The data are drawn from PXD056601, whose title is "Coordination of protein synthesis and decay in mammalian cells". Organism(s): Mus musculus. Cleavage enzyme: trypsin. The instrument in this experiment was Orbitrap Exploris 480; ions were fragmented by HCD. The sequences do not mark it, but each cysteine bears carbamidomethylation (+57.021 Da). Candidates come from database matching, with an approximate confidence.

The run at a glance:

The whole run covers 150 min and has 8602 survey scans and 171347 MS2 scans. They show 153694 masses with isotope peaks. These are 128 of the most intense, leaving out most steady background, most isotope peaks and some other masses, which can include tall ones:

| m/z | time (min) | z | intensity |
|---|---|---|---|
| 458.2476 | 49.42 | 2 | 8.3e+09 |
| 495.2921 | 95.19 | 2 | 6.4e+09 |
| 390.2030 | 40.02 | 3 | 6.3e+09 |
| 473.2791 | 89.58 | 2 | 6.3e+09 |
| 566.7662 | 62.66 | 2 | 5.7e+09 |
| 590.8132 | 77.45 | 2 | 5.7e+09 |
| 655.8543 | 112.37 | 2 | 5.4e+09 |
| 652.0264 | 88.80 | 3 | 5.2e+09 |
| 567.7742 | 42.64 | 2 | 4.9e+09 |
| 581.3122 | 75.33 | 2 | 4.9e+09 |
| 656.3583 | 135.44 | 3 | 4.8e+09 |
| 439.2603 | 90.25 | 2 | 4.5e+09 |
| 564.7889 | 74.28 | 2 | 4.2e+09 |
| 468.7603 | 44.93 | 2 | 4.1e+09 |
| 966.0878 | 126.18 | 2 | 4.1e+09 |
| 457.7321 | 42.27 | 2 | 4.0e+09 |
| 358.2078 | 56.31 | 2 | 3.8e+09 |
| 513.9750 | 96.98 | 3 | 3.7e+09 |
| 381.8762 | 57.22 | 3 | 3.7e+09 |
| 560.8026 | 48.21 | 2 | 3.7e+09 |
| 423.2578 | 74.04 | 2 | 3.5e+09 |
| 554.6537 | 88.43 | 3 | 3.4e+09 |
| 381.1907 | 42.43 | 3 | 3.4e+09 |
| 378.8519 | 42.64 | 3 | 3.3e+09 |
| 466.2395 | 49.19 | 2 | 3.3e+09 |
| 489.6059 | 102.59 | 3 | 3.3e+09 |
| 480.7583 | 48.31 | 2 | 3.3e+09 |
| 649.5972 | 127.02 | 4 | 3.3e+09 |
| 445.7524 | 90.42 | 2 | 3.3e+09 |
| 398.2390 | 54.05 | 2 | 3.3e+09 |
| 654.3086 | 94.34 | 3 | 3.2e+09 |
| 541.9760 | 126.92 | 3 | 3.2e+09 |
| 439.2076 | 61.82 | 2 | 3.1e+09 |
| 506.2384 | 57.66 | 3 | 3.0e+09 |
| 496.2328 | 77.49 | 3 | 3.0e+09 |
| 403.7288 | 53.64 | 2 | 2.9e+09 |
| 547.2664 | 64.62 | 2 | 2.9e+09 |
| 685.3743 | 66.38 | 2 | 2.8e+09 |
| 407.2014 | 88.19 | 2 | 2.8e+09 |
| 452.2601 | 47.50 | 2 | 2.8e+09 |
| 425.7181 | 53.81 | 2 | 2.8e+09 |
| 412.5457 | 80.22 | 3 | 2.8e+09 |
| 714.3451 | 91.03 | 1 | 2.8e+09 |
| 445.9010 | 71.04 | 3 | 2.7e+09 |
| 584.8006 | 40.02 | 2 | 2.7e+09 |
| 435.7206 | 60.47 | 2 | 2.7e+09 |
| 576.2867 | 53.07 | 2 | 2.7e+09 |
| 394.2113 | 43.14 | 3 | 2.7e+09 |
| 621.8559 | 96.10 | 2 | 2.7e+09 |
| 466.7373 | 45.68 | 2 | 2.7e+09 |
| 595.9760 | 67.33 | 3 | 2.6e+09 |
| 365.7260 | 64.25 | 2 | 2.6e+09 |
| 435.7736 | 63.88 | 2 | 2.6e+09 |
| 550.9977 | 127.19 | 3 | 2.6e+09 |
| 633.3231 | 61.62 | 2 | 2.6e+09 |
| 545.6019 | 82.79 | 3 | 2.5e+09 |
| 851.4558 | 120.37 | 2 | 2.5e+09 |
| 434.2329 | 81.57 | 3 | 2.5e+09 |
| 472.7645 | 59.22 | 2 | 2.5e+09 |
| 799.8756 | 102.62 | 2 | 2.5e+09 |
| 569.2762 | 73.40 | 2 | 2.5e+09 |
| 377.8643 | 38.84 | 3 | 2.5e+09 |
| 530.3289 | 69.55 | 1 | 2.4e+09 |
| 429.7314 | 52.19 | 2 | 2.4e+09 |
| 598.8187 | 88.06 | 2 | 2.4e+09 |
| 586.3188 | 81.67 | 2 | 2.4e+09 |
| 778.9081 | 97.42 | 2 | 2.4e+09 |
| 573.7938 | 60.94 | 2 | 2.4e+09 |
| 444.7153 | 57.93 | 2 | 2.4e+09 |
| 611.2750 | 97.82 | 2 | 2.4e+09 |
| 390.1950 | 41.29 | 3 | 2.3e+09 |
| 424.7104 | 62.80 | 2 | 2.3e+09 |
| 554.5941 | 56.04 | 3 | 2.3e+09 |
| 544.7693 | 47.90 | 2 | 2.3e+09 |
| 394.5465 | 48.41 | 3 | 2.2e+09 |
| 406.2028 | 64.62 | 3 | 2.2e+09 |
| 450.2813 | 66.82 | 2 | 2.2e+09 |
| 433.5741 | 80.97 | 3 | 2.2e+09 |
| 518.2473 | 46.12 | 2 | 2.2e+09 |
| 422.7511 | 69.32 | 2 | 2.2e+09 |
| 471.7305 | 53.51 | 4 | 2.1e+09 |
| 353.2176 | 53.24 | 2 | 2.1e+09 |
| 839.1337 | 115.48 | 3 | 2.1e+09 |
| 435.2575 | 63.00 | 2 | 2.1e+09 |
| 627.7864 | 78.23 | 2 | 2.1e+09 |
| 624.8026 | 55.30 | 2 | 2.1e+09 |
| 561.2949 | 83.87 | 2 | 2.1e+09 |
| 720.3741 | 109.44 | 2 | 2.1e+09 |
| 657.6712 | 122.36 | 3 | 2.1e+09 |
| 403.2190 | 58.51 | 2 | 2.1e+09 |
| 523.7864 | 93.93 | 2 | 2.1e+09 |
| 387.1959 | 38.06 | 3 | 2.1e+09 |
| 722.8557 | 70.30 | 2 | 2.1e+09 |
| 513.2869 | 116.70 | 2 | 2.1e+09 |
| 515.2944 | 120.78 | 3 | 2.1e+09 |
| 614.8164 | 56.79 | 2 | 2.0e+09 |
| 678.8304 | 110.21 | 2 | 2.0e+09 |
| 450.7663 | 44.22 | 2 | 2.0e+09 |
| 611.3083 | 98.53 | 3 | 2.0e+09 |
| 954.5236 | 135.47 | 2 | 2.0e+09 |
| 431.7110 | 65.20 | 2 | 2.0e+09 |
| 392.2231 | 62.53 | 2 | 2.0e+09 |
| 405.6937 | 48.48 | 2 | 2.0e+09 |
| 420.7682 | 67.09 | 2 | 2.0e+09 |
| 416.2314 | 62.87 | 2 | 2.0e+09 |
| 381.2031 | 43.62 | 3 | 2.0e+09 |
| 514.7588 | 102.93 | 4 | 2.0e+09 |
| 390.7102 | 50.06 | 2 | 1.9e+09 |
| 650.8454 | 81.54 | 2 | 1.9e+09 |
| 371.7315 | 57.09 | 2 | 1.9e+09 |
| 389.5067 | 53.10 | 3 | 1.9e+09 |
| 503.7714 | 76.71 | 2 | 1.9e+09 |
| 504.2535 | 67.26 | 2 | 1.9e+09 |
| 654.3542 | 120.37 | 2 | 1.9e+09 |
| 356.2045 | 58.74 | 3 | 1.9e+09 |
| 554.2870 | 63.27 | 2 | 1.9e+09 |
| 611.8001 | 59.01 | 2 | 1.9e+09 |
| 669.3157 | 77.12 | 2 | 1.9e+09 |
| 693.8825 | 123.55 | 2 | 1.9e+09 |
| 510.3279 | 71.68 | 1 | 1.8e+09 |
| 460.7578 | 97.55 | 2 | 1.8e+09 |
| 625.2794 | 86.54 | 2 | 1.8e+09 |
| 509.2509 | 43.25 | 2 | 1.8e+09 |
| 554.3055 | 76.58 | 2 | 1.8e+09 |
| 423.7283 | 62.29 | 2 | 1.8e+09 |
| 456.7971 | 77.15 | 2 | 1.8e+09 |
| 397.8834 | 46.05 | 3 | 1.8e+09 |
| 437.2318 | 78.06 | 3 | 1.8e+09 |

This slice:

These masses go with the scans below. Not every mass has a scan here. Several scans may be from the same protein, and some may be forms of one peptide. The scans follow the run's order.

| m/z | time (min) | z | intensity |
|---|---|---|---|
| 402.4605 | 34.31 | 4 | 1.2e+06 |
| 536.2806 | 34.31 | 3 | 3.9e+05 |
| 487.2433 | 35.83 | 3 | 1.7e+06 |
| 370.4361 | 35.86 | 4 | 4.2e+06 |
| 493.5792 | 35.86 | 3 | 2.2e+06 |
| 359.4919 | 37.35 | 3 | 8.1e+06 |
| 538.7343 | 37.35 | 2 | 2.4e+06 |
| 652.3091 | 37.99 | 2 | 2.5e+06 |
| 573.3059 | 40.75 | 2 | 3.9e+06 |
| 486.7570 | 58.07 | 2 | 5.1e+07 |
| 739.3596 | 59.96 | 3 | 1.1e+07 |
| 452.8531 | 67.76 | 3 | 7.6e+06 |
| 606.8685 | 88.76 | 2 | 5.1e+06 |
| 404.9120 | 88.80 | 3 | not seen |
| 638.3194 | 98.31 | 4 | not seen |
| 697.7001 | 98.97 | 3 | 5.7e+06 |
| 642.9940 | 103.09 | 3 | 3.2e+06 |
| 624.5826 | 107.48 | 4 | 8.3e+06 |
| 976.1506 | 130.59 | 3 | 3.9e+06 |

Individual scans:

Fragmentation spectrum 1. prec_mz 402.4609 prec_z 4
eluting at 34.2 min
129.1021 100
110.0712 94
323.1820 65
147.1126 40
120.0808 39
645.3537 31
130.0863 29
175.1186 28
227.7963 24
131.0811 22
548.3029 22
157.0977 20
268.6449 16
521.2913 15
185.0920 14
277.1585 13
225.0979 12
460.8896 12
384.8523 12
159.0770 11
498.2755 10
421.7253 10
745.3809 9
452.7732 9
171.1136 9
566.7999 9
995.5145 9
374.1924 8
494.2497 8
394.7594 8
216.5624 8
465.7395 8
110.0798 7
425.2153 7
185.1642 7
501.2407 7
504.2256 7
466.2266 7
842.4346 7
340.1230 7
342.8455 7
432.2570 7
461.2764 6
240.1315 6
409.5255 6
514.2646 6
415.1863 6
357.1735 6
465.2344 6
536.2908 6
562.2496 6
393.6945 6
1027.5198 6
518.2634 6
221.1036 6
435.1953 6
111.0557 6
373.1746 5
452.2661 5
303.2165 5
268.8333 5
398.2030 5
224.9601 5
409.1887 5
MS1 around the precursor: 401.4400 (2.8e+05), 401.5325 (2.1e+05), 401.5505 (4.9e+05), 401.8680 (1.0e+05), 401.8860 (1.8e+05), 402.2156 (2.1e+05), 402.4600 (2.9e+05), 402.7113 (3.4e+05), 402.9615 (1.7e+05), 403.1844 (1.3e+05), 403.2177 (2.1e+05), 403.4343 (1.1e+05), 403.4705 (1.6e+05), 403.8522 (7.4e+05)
Annotated peaks: y1-H2O (129.1021); immonium H (110.0712); y1 (147.1126); y1-NH3 (130.0863); y5 (521.2913); y8^2+ (421.7253); y7 (745.3809); b7-H2O^2+ (374.1924); y8 (842.4346); int DSH (340.1230); y10^3+ (342.8455); y9^2+ (465.2344); p-NH3^4+ (398.2030)
Shortlist:
  KIDSHPSPSHSSTVK: probable
Source protein: THO complex subunit 2 (Thoc2, B1AZI6)

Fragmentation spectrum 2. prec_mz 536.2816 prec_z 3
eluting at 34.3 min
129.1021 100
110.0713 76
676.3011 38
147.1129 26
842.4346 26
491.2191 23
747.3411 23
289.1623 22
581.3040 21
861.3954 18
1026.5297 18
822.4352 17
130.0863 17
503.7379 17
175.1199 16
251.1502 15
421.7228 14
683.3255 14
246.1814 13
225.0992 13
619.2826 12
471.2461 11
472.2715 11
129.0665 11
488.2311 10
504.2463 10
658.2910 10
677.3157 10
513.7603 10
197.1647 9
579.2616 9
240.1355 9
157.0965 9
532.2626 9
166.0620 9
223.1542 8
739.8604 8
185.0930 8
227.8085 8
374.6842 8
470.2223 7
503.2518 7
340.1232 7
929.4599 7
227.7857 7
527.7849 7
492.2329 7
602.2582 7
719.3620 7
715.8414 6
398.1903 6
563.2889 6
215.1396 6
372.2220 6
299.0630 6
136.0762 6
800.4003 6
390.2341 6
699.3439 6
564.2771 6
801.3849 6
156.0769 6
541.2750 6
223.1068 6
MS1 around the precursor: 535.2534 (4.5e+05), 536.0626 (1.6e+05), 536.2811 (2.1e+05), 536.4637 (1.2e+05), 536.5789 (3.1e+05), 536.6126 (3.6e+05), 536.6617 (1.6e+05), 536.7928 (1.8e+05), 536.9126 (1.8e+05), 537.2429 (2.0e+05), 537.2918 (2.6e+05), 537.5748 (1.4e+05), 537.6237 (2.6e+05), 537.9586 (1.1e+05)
Same neutral mass as scan 1, in a different charge state and at about the same time. Shared peaks include that scan's y1, y8 and y8^2+.
Annotated peaks: y1-H2O (129.1021); immonium H (110.0713); y1 (147.1129); y8 (842.4346); b5 (581.3040); y10 (1026.5297); y1-NH3 (130.0863); y8^2+ (421.7228); y13^2+ (683.3255); y2 (246.1814); y10^2+ (513.7603); y14^2+ (739.8604); b7-NH3^2+ (374.6842); int DSH (340.1232); y9 (929.4599); b5-H2O (563.2889); b5-NH3 (564.2771)
Shortlist:
  KIDSHPSPSHSSTVK: probable
Source protein: THO complex subunit 2 (Thoc2, B1AZI6)
Another precursor seems to contribute: MRAESTANAGQSDNR (3+, m/z 536.58): y1 (175.1199); y2 (289.1623); b4 (488.2311); y4 (491.2191); y5 (619.2826); y6 (676.3011); b7 (747.3411)

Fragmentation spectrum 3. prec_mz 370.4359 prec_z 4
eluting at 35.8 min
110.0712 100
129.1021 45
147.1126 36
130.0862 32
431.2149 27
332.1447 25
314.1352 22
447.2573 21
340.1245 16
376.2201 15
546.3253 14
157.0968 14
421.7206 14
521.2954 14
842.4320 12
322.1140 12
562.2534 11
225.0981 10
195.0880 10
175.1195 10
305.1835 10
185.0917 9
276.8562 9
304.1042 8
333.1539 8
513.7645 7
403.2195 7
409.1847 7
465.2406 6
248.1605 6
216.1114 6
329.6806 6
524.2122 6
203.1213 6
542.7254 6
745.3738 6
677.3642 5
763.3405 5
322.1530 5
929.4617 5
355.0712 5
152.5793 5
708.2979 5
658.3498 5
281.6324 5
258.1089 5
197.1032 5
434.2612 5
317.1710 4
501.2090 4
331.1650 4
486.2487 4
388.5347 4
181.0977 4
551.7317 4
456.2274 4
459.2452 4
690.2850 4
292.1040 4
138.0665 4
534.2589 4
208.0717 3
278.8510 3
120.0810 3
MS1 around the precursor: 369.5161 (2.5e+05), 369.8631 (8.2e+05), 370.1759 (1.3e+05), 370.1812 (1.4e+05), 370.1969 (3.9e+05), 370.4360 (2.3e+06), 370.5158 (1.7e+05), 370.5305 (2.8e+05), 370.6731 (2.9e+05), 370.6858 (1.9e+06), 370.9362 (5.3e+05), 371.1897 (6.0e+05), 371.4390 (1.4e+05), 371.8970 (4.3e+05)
Relative to scan 1, the neutral mass is about 128.10 Da lighter. The peaks in common include that scan's y1, y5, y7, y8, y8^2+ and y9^2+.
Annotated peaks: immonium H (110.0712); y1-H2O (129.1021); y1 (147.1126); y1-NH3 (130.0862); int DSH (340.1245); y8^2+ (421.7206); y5 (521.2954); y8 (842.4320); int DSH-H2O (322.1140); y10^2+ (513.7645); int SHPS (409.1847); y9^2+ (465.2406); y6^2+ (329.6806); y7 (745.3738); int SHP (322.1530); y9 (929.4617); y6 (658.3498); y4 (434.2612); y11^3+ (388.5347); y9-H2O^2+ (456.2274)
Shortlist:
  IDSHPSPSHSSTVK: confident
Source protein: THO complex subunit 2 (Thoc2, B1AZI6)

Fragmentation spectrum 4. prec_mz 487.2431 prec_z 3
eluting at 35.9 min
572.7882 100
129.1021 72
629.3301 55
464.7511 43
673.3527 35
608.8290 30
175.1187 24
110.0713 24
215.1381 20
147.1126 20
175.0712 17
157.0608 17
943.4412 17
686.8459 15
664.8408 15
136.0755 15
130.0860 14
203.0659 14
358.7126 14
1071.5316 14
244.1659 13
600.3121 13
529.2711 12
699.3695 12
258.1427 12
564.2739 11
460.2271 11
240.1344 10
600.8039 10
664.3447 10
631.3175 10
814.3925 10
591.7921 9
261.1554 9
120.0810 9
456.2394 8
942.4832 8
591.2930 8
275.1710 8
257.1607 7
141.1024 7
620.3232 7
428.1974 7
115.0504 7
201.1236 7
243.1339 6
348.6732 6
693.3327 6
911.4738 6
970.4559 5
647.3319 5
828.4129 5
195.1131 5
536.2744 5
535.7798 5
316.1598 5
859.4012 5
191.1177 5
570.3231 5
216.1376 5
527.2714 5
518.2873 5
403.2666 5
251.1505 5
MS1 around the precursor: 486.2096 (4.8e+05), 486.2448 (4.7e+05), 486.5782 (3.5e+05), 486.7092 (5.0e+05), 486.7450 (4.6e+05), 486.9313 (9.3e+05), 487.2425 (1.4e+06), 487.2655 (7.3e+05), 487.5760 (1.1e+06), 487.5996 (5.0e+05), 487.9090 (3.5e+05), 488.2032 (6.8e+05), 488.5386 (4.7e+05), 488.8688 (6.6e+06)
Annotated peaks: y9^2+ (572.7882); y10^2+ (629.3301); y7^2+ (464.7511); y1 (175.1187); a2 (175.0712); y11^2+ (686.8459); b2 (203.0659); y5^2+ (358.7126); y8^2+ (529.2711); y9-NH3^2+ (564.2739); y7-NH3^2+ (456.2394); y10-H2O^2+ (620.3232); y7-NH3 (911.4738); y3^2+ (216.1376)
Shortlist:
  SDISEPDREQKR: confident
Source protein: THO complex subunit 2 (Thoc2, B1AZI6)

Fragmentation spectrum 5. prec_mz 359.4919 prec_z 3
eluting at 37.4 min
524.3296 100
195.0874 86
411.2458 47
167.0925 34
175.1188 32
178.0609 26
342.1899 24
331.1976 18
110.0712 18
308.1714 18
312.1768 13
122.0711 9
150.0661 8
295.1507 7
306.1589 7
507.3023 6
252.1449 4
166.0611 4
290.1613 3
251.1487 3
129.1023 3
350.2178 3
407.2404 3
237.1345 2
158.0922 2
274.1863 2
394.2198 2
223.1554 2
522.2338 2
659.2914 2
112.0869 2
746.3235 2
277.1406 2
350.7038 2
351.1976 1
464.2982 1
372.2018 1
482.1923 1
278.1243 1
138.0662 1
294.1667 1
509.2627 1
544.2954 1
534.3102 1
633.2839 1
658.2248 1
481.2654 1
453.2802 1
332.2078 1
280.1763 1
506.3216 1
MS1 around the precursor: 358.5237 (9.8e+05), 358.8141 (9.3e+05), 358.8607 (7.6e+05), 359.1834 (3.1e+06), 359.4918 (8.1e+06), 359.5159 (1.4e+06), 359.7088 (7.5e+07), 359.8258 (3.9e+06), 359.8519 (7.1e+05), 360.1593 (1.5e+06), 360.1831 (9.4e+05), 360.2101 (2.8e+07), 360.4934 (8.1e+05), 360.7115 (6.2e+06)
Annotated peaks: y1 (175.1188); immonium H (110.0712); y2 (306.1589); y1-NH3 (158.0922); y4 (522.2338); y5 (659.2914); immonium R-NH3 (112.0869); y6 (746.3235); y8^2+ (482.1923)
Shortlist:
  IGCSHTDMR: probable
Source protein: E3 SUMO-protein ligase NSE2 (Nsmce2, Q91VT1)

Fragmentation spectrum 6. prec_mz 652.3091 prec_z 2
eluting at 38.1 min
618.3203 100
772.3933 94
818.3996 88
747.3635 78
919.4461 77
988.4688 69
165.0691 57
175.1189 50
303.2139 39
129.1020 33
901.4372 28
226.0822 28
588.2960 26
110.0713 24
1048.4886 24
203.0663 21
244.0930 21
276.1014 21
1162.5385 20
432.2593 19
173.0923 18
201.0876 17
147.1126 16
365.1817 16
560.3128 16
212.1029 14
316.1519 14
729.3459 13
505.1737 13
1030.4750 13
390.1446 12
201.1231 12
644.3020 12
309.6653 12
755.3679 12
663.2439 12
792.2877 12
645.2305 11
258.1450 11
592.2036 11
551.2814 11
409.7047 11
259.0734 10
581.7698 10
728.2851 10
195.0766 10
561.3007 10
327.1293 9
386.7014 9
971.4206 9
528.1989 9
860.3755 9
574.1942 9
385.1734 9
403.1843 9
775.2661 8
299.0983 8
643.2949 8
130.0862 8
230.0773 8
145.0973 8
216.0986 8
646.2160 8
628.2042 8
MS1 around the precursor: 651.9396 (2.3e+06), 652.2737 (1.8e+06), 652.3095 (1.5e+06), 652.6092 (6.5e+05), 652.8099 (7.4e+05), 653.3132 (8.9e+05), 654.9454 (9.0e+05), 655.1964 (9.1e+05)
Relative to scan 4, the neutral mass is about 156.10 Da lighter. Recurring here: that scan's b2. Moved by the same mass, divided by the ion's charge: that scan's y7^2+ to 386.7014 (y6^2+ here), y10^2+ to 551.2814 (y9^2+ here).
Annotated peaks: y6 (772.3933); y8 (988.4688); y1-H2O (129.1020); y7 (901.4372); b2 (203.0663); y1 (147.1126); y4 (560.3128); b3 (316.1519); y6-NH3 (755.3679); y2-NH3 (258.1450); y9^2+ (551.2814); y6^2+ (386.7014); b4-H2O (385.1734); b4 (403.1843); y1-NH3 (130.0862)
Shortlist:
  SDISEPDREQK: confident
Source protein: THO complex subunit 2 (Thoc2, B1AZI6)
Another precursor seems to contribute: M(ox)QNDSAENETAEGEEKR (3+, m/z 651.94): y1 (175.1189); b2 (276.1014); y2 (303.2139); b3 (390.1446); y3 (432.2593); b4 (505.1737); y4 (561.3007); b5 (592.2036); y5 (618.3203); b6 (663.2439); y6 (747.3635); b7 (792.2877); y7 (818.3996); y8 (919.4461); y9 (1048.4886); y10 (1162.5385)

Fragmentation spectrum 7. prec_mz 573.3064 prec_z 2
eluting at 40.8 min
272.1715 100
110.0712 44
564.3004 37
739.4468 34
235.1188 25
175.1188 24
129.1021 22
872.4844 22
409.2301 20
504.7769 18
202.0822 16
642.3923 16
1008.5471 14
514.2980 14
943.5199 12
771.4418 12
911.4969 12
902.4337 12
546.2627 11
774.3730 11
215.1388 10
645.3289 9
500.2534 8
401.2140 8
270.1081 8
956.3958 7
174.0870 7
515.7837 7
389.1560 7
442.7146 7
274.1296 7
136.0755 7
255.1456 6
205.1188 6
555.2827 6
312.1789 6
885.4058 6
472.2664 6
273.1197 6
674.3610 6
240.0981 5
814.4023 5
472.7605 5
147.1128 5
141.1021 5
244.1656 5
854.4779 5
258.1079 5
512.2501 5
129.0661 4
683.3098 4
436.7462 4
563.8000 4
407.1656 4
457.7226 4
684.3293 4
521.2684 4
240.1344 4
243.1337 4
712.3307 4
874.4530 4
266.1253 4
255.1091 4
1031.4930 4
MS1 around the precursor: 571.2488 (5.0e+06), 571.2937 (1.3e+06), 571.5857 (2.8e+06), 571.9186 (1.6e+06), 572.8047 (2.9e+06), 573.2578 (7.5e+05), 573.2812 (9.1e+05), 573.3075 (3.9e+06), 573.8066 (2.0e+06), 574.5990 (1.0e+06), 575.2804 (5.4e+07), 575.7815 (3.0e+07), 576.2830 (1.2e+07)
Annotated peaks: immonium H (110.0712); p-H2O^2+ (564.3004); y6 (739.4468); b2 (235.1188); y1-H2O (129.1021); y9^2+ (504.7769); y5 (642.3923); y9 (1008.5471); y8 (911.4969); b9^2+ (500.2534); int PGD (270.1081); b4-H2O (389.1560); b3-H2O (274.1296); y1 (147.1128); y2 (244.1656); y7 (854.4779); b4 (407.1656)
Shortlist:
  HPGDPERLPK: confident
Source protein: Transcription factor COE3 (Ebf3, O08791) (or a close relative)

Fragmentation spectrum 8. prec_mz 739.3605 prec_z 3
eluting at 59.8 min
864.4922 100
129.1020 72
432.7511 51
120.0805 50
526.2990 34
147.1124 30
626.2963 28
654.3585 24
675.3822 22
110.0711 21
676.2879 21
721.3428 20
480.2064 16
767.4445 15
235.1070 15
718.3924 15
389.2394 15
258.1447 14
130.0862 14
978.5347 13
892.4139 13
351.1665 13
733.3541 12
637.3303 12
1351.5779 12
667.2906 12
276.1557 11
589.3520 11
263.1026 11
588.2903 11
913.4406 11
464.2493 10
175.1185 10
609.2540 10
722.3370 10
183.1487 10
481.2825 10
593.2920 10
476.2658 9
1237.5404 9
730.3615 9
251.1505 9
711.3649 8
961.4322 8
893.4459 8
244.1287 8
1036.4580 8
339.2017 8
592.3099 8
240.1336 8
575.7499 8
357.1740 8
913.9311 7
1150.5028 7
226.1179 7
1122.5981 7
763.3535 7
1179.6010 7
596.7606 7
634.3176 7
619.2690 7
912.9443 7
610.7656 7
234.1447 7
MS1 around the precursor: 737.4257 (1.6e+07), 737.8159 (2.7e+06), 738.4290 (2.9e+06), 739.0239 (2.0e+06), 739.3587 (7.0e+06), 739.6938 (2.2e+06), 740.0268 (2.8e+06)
Annotated peaks: no ion series assigned
Shortlist: no peptide assigned

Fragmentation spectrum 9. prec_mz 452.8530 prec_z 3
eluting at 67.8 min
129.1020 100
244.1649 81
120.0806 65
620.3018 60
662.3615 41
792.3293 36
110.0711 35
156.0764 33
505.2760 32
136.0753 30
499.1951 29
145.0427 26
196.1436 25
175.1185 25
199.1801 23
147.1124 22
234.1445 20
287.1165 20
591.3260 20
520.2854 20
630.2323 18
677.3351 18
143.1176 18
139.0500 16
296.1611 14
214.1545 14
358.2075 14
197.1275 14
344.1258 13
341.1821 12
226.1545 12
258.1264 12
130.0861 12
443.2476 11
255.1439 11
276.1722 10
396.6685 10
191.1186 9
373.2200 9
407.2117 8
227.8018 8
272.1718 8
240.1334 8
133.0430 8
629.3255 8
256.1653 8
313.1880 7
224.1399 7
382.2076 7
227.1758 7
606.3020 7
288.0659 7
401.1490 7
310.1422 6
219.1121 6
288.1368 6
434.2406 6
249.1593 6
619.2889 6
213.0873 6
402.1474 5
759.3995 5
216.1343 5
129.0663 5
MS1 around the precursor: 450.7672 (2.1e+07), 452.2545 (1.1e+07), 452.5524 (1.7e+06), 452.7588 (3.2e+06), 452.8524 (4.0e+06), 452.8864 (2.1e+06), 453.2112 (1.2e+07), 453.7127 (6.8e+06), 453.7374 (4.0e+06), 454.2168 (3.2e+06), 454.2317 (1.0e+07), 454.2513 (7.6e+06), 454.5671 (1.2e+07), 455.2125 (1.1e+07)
Annotated peaks: immonium F (120.0806); immonium H (110.0711); y1 (175.1185); a1 (133.0430); y4^2+ (310.1422); y4 (619.2889)
Shortlist:
  CFDDTVHCFR: possible
Source protein: Oxysterol-binding protein-related protein 1 (Osbpl1a, Q91XL9), if the peptide is right
Another precursor seems to contribute: QLAAFTPR (2+, m/z 452.25): y2 (272.1718); b3 (313.1880); y3 (373.2200); y4 (520.2854); y5 (591.3260); y6 (662.3615)

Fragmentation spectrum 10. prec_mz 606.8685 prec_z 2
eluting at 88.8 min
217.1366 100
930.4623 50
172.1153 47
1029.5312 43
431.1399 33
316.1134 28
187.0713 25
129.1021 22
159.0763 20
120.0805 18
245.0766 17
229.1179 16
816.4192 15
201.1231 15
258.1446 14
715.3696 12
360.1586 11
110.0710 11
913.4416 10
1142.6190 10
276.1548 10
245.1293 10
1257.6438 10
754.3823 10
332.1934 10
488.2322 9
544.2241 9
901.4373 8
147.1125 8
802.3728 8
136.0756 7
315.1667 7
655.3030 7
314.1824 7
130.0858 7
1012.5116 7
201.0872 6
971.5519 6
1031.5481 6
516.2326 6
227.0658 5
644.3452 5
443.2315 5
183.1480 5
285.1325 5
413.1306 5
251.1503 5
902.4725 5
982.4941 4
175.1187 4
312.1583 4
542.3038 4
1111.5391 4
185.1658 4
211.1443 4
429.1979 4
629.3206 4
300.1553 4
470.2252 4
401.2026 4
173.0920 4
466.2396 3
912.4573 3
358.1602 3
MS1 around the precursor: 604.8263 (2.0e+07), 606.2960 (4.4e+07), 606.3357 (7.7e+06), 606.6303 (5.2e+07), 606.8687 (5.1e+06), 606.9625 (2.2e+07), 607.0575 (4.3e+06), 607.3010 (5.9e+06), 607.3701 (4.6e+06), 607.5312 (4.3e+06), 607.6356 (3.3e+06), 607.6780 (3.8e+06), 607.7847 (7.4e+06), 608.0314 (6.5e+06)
Annotated peaks: y9 (971.5519); y1 (175.1187)
Shortlist:
  KLEELLLGAAR: possible
Source protein: Oxysterol-binding protein-related protein 1 (Osbpl1a, Q91XL9), if the peptide is right
Another precursor seems to contribute: MLDAEDIVNTARPDEK (3+, m/z 606.30): y1 (147.1125); y2 (276.1548); b3 (360.1586); y4 (488.2322); y6 (715.3696); y7 (816.4192); y8 (930.4623); y9 (1029.5312); y10 (1142.6190); y11 (1257.6438)

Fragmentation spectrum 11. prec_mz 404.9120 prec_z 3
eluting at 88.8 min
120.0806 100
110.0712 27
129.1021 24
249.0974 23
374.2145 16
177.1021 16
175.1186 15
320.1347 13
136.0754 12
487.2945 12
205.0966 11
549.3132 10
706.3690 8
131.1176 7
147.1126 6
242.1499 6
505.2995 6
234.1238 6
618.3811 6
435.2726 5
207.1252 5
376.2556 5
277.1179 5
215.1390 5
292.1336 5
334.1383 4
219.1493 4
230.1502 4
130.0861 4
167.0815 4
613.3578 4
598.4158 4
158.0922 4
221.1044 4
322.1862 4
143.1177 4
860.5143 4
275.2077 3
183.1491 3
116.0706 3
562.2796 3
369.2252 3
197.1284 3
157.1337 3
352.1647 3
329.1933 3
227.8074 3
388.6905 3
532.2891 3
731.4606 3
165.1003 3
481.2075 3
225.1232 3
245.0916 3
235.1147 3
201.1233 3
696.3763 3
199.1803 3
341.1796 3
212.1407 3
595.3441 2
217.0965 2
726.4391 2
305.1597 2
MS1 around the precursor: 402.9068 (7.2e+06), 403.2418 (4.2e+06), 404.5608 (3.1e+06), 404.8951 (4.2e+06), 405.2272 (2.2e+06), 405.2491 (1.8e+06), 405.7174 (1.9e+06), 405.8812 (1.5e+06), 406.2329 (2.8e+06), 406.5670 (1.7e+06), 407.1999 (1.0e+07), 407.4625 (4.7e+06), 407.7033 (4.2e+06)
Annotated peaks: y4 (374.2145); y1 (175.1186); y5 (487.2945); b5 (613.3578); y1-NH3 (158.0922); b5-H2O (595.3441); b6 (726.4391)
Shortlist:
  KLEELLLGAAR: probable
Source protein: Oxysterol-binding protein-related protein 1 (Osbpl1a, Q91XL9)
Another precursor seems to contribute: FGFEIIETKK (3+, m/z 404.56): y1 (147.1126); b2 (205.0966); y2 (275.2077); b3 (352.1647); y3 (376.2556); b4 (481.2075); y4 (505.2995); y5 (618.3811); y6 (731.4606); y7 (860.5143)

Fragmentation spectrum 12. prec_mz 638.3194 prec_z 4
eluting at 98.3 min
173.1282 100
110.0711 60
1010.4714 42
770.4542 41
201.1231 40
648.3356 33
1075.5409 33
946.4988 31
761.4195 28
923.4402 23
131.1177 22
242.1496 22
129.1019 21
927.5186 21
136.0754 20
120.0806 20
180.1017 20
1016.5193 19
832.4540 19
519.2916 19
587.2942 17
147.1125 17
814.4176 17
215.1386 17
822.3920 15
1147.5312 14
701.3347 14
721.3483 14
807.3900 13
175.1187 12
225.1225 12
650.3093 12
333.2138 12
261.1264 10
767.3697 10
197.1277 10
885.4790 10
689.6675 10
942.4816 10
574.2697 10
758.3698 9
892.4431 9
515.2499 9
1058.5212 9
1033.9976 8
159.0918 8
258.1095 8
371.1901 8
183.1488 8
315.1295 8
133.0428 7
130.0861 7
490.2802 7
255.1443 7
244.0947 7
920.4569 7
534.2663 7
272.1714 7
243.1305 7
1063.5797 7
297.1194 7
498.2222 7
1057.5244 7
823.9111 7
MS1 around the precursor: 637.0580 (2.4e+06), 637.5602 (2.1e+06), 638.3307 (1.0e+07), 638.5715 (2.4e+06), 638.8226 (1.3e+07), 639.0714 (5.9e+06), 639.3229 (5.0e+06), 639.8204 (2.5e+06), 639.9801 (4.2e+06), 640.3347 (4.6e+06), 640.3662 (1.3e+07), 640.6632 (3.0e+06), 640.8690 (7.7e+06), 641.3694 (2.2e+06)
Annotated peaks: immonium H (110.0711); y9 (1010.4714); y8 (923.4402); b2 (242.1496); immonium F (120.0806); b14^2+ (814.4176); y7 (822.3920); y10 (1147.5312); y6 (721.3483); y1 (175.1187); b2-NH3 (225.1225); y5 (650.3093); y13^2+ (767.3697); y18^3+ (689.6675); y10^2+ (574.2697); y13-H2O^2+ (758.3698); y15^2+ (892.4431); y18^2+ (1033.9976); b3 (371.1901); immonium C(cam) (133.0428); y4 (490.2802); y2-NH3 (255.1443); y2 (272.1714); y14^2+ (823.9111)
Shortlist:
  IQELGPEHILCLHSTTACFAPR: confident
Source protein: O-phosphoseryl-tRNA(Sec) selenium transferase (Sepsecs, Q6P6M7)

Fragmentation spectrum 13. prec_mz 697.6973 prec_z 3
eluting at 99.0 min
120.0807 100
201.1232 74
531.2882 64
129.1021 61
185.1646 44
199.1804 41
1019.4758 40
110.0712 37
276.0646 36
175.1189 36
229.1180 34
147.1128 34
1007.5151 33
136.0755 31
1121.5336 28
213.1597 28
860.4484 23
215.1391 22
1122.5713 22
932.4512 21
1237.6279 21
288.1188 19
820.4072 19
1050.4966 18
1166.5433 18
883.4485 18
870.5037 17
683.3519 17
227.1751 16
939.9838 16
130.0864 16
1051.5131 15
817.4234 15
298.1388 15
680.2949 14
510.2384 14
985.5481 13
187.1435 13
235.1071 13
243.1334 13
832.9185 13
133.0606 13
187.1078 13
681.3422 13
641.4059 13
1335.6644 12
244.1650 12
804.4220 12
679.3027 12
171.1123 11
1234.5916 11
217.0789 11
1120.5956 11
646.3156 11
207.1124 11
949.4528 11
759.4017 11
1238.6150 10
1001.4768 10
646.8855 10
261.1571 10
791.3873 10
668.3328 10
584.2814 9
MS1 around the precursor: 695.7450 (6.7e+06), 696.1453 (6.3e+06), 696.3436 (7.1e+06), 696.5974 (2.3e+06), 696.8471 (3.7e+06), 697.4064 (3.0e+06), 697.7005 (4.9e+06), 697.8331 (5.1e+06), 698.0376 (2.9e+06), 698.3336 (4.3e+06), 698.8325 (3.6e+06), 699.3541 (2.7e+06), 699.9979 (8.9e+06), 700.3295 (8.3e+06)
Annotated peaks: a2 (199.1804); immonium H (110.0712); y1 (175.1189); y9 (1121.5336); y6 (820.4072); y8 (1050.4966); y5 (683.3519); b2 (227.1751); y11 (1335.6644); y7 (949.4528); y11^2+ (668.3328)
Shortlist:
  ILSEALETLATEHHELER: probable
Source protein: Oxysterol-binding protein-related protein 1 (Osbpl1a, Q91XL9)
Another precursor seems to contribute: DCIFTIDPSTAR (2+, m/z 698.33): b2 (276.0646); y5 (531.2882); y6 (646.3156); y7 (759.4017); y8 (860.4484); y9 (1007.5151); y10 (1120.5956)

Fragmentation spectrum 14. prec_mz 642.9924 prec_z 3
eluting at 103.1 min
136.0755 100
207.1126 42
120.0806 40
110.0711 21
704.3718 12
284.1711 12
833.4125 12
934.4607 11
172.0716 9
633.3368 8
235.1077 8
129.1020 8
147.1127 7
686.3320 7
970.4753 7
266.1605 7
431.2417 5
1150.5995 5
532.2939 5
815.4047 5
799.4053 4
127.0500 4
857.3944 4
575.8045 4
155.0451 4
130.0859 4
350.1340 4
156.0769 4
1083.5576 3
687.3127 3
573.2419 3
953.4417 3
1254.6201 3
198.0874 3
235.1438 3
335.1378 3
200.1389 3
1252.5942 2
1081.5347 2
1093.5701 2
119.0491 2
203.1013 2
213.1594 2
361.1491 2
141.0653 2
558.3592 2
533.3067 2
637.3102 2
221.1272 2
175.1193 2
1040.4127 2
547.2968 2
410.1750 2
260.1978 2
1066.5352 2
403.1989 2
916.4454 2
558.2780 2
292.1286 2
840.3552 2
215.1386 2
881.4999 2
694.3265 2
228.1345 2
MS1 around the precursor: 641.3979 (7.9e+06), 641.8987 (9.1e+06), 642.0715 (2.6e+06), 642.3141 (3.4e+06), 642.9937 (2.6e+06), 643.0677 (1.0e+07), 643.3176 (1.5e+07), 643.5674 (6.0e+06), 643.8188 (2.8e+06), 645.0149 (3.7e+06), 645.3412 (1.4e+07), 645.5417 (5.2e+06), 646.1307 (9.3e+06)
Annotated peaks: immonium Y (136.0755); immonium H (110.0711); y1-H2O (129.1020); y1 (147.1127); y11 (1150.5995); y11^2+ (575.8045); y1-NH3 (130.0859); b3 (350.1340); y10 (1093.5701); y6 (558.3592); p-NH3^3+ (637.3102); y10^2+ (547.2968); y2 (260.1978); y8 (881.4999); int GGL (228.1345)
Shortlist:
  ADYVGSALGPDWHGGLALK: probable
Source protein: Pyridine nucleotide-disulfide oxidoreductase domain-containing protein 1 (Pyroxd1, Q3TMV7)
Another precursor seems to contribute: AYGNLGNTHYLLGNFTEATTFHK (4+, m/z 643.07): b2 (235.1077); y2 (284.1711); b3 (292.1286); y3 (431.2417); y5 (633.3368); y6 (704.3718); y7 (833.4125); y8 (934.4607); y9 (1081.5347); y11 (1252.5942)

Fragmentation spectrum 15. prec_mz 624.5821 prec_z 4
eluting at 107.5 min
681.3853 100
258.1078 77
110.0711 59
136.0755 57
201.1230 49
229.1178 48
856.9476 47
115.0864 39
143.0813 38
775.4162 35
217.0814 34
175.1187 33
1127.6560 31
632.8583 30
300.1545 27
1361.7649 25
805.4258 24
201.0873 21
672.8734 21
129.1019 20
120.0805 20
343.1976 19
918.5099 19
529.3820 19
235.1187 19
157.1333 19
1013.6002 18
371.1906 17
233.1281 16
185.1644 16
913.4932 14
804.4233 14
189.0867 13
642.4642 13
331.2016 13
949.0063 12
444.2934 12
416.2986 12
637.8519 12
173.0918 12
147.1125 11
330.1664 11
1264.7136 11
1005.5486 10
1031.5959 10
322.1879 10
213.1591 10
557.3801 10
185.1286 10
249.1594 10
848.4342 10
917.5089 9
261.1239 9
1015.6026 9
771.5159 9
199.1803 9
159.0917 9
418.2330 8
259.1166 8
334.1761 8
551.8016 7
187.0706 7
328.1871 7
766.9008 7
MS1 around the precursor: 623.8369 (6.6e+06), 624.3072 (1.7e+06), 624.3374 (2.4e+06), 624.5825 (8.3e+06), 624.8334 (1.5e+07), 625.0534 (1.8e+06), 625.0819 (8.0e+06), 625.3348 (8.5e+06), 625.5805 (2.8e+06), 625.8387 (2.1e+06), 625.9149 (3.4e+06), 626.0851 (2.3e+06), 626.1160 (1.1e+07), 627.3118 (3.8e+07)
Annotated peaks: y11^2+ (681.3853); b3 (258.1078); immonium H (110.0711); immonium Y (136.0755); int DL-CO (201.1230); int DL (229.1178); y14^2+ (856.9476); a2 (115.0864); b2 (143.0813); y13^2+ (775.4162); y1 (175.1187); y9 (1127.6560); y10^2+ (632.8583); int ADL (300.1545); y11 (1361.7649); int EA (201.0873); y11-NH3^2+ (672.8734); a4 (343.1976); y4 (529.3820); int PH (235.1187); int AL-CO (157.1333); y8 (1013.6002); b4 (371.1906); int LV-CO (185.1644); y15^2+ (913.4932); y5 (642.4642); y16^2+ (949.0063); y3 (416.2986); int EA-CO (173.0918); y10 (1264.7136); int LV (213.1591); int AL (185.1286); y14-NH3^2+ (848.4342); y6 (771.5159); int LYG (334.1761); int AD (187.0706); int DLV (328.1871); y13-NH3^2+ (766.9008)
Shortlist:
  AADLVEALYGMPHNNQEIILKR: confident
Source protein: Transcription factor COE3 (Ebf3, O08791) (or a close relative)

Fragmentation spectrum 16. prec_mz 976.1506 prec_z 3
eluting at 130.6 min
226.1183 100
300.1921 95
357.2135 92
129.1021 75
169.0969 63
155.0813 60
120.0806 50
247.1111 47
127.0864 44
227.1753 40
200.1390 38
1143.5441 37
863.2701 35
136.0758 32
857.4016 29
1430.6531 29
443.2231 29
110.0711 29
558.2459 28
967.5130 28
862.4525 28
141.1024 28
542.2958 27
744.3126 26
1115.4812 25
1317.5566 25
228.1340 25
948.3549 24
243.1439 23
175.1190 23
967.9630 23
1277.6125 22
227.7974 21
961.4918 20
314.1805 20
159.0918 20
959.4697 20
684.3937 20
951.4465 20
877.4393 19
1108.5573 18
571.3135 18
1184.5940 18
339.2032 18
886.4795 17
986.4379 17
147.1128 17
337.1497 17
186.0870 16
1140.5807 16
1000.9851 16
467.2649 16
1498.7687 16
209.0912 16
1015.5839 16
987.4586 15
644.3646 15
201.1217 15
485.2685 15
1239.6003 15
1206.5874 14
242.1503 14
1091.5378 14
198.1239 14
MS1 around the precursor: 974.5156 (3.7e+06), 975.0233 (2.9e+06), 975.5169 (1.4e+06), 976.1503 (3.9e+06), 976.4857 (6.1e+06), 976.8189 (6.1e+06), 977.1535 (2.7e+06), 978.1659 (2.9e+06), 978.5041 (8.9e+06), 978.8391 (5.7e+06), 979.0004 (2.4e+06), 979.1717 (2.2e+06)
Annotated peaks: b2-NH3 (226.1183); y3 (300.1921); y4 (357.2135); b21^2+ (1143.5441); b8 (857.4016); b13 (1430.6531); b4 (443.2231); b5 (558.2459); y6 (542.2958); b7 (744.3126); b10 (1115.4812); b12 (1317.5566); b2 (243.1439); b3 (314.1805); b17^2+ (951.4465); y4-H2O (339.2032); b9 (986.4379); y12 (1140.5807); b18^2+ (1000.9851); y5 (485.2685)
Shortlist:
  NKAEDADIEEMALKLDDVLGDVGQGPAL: confident
Source protein: O-phosphoseryl-tRNA(Sec) selenium transferase (Sepsecs, Q6P6M7)

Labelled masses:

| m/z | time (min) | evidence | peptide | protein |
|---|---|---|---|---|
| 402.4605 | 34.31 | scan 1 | KIDSHPSPSHSSTVK | Thoc2 |
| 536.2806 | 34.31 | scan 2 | KIDSHPSPSHSSTVK | Thoc2 |
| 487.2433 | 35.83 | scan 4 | SDISEPDREQKR | Thoc2 |
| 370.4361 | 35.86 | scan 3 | IDSHPSPSHSSTVK | Thoc2 |
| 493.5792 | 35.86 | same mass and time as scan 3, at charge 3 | IDSHPSPSHSSTVK | Thoc2 |
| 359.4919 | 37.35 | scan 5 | IGCSHTDMR | Nsmce2 |
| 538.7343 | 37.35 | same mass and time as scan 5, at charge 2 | IGCSHTDMR | Nsmce2 |
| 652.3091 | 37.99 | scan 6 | SDISEPDREQK | Thoc2 |
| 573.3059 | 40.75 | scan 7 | HPGDPERLPK | Ebf3 (or a close relative) |
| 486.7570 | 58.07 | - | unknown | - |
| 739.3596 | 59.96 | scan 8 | unknown | - |
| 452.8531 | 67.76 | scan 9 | CFDDTVHCFR (uncertain) | Osbpl1a, if the peptide is right |
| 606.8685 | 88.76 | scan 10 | KLEELLLGAAR (uncertain) | Osbpl1a, if the peptide is right |
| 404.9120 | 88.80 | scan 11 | KLEELLLGAAR | Osbpl1a |
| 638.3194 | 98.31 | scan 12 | IQELGPEHILCLHSTTACFAPR | Sepsecs |
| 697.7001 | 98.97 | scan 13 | ILSEALETLATEHHELER | Osbpl1a |
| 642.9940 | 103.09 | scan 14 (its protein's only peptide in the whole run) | ADYVGSALGPDWHGGLALK | Pyroxd1 (rests on one peptide) |
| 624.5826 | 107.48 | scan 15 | AADLVEALYGMPHNNQEIILKR | Ebf3 (or a close relative) |
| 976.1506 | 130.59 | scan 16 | NKAEDADIEEMALKLDDVLGDVGQGPAL | Sepsecs |

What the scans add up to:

- Scans 1, 2, 3, 4 and 6: 4 peptides of THO complex subunit 2 (Thoc2, B1AZI6). These scans cover residues 1398-1409 and 1411-1425 of its 1594 residues.
- Scans 7 and 15: 2 peptides of Transcription factor COE3 (Ebf3, O08791). These scans cover residues 367-376 and 383-404 of its 596 residues. Each could also come from a close relative.
- Scans 11 and 13: 2 peptides of Oxysterol-binding protein-related protein 1 (Osbpl1a, Q91XL9). These scans cover residues 140-150 and 442-459 of its 950 residues. Scans 9 and 10 may belong here too.
- Scans 12 and 16: 2 peptides of O-phosphoseryl-tRNA(Sec) selenium transferase (Sepsecs, Q6P6M7). These scans cover residues 209-230 and 477-504 of its 504 residues.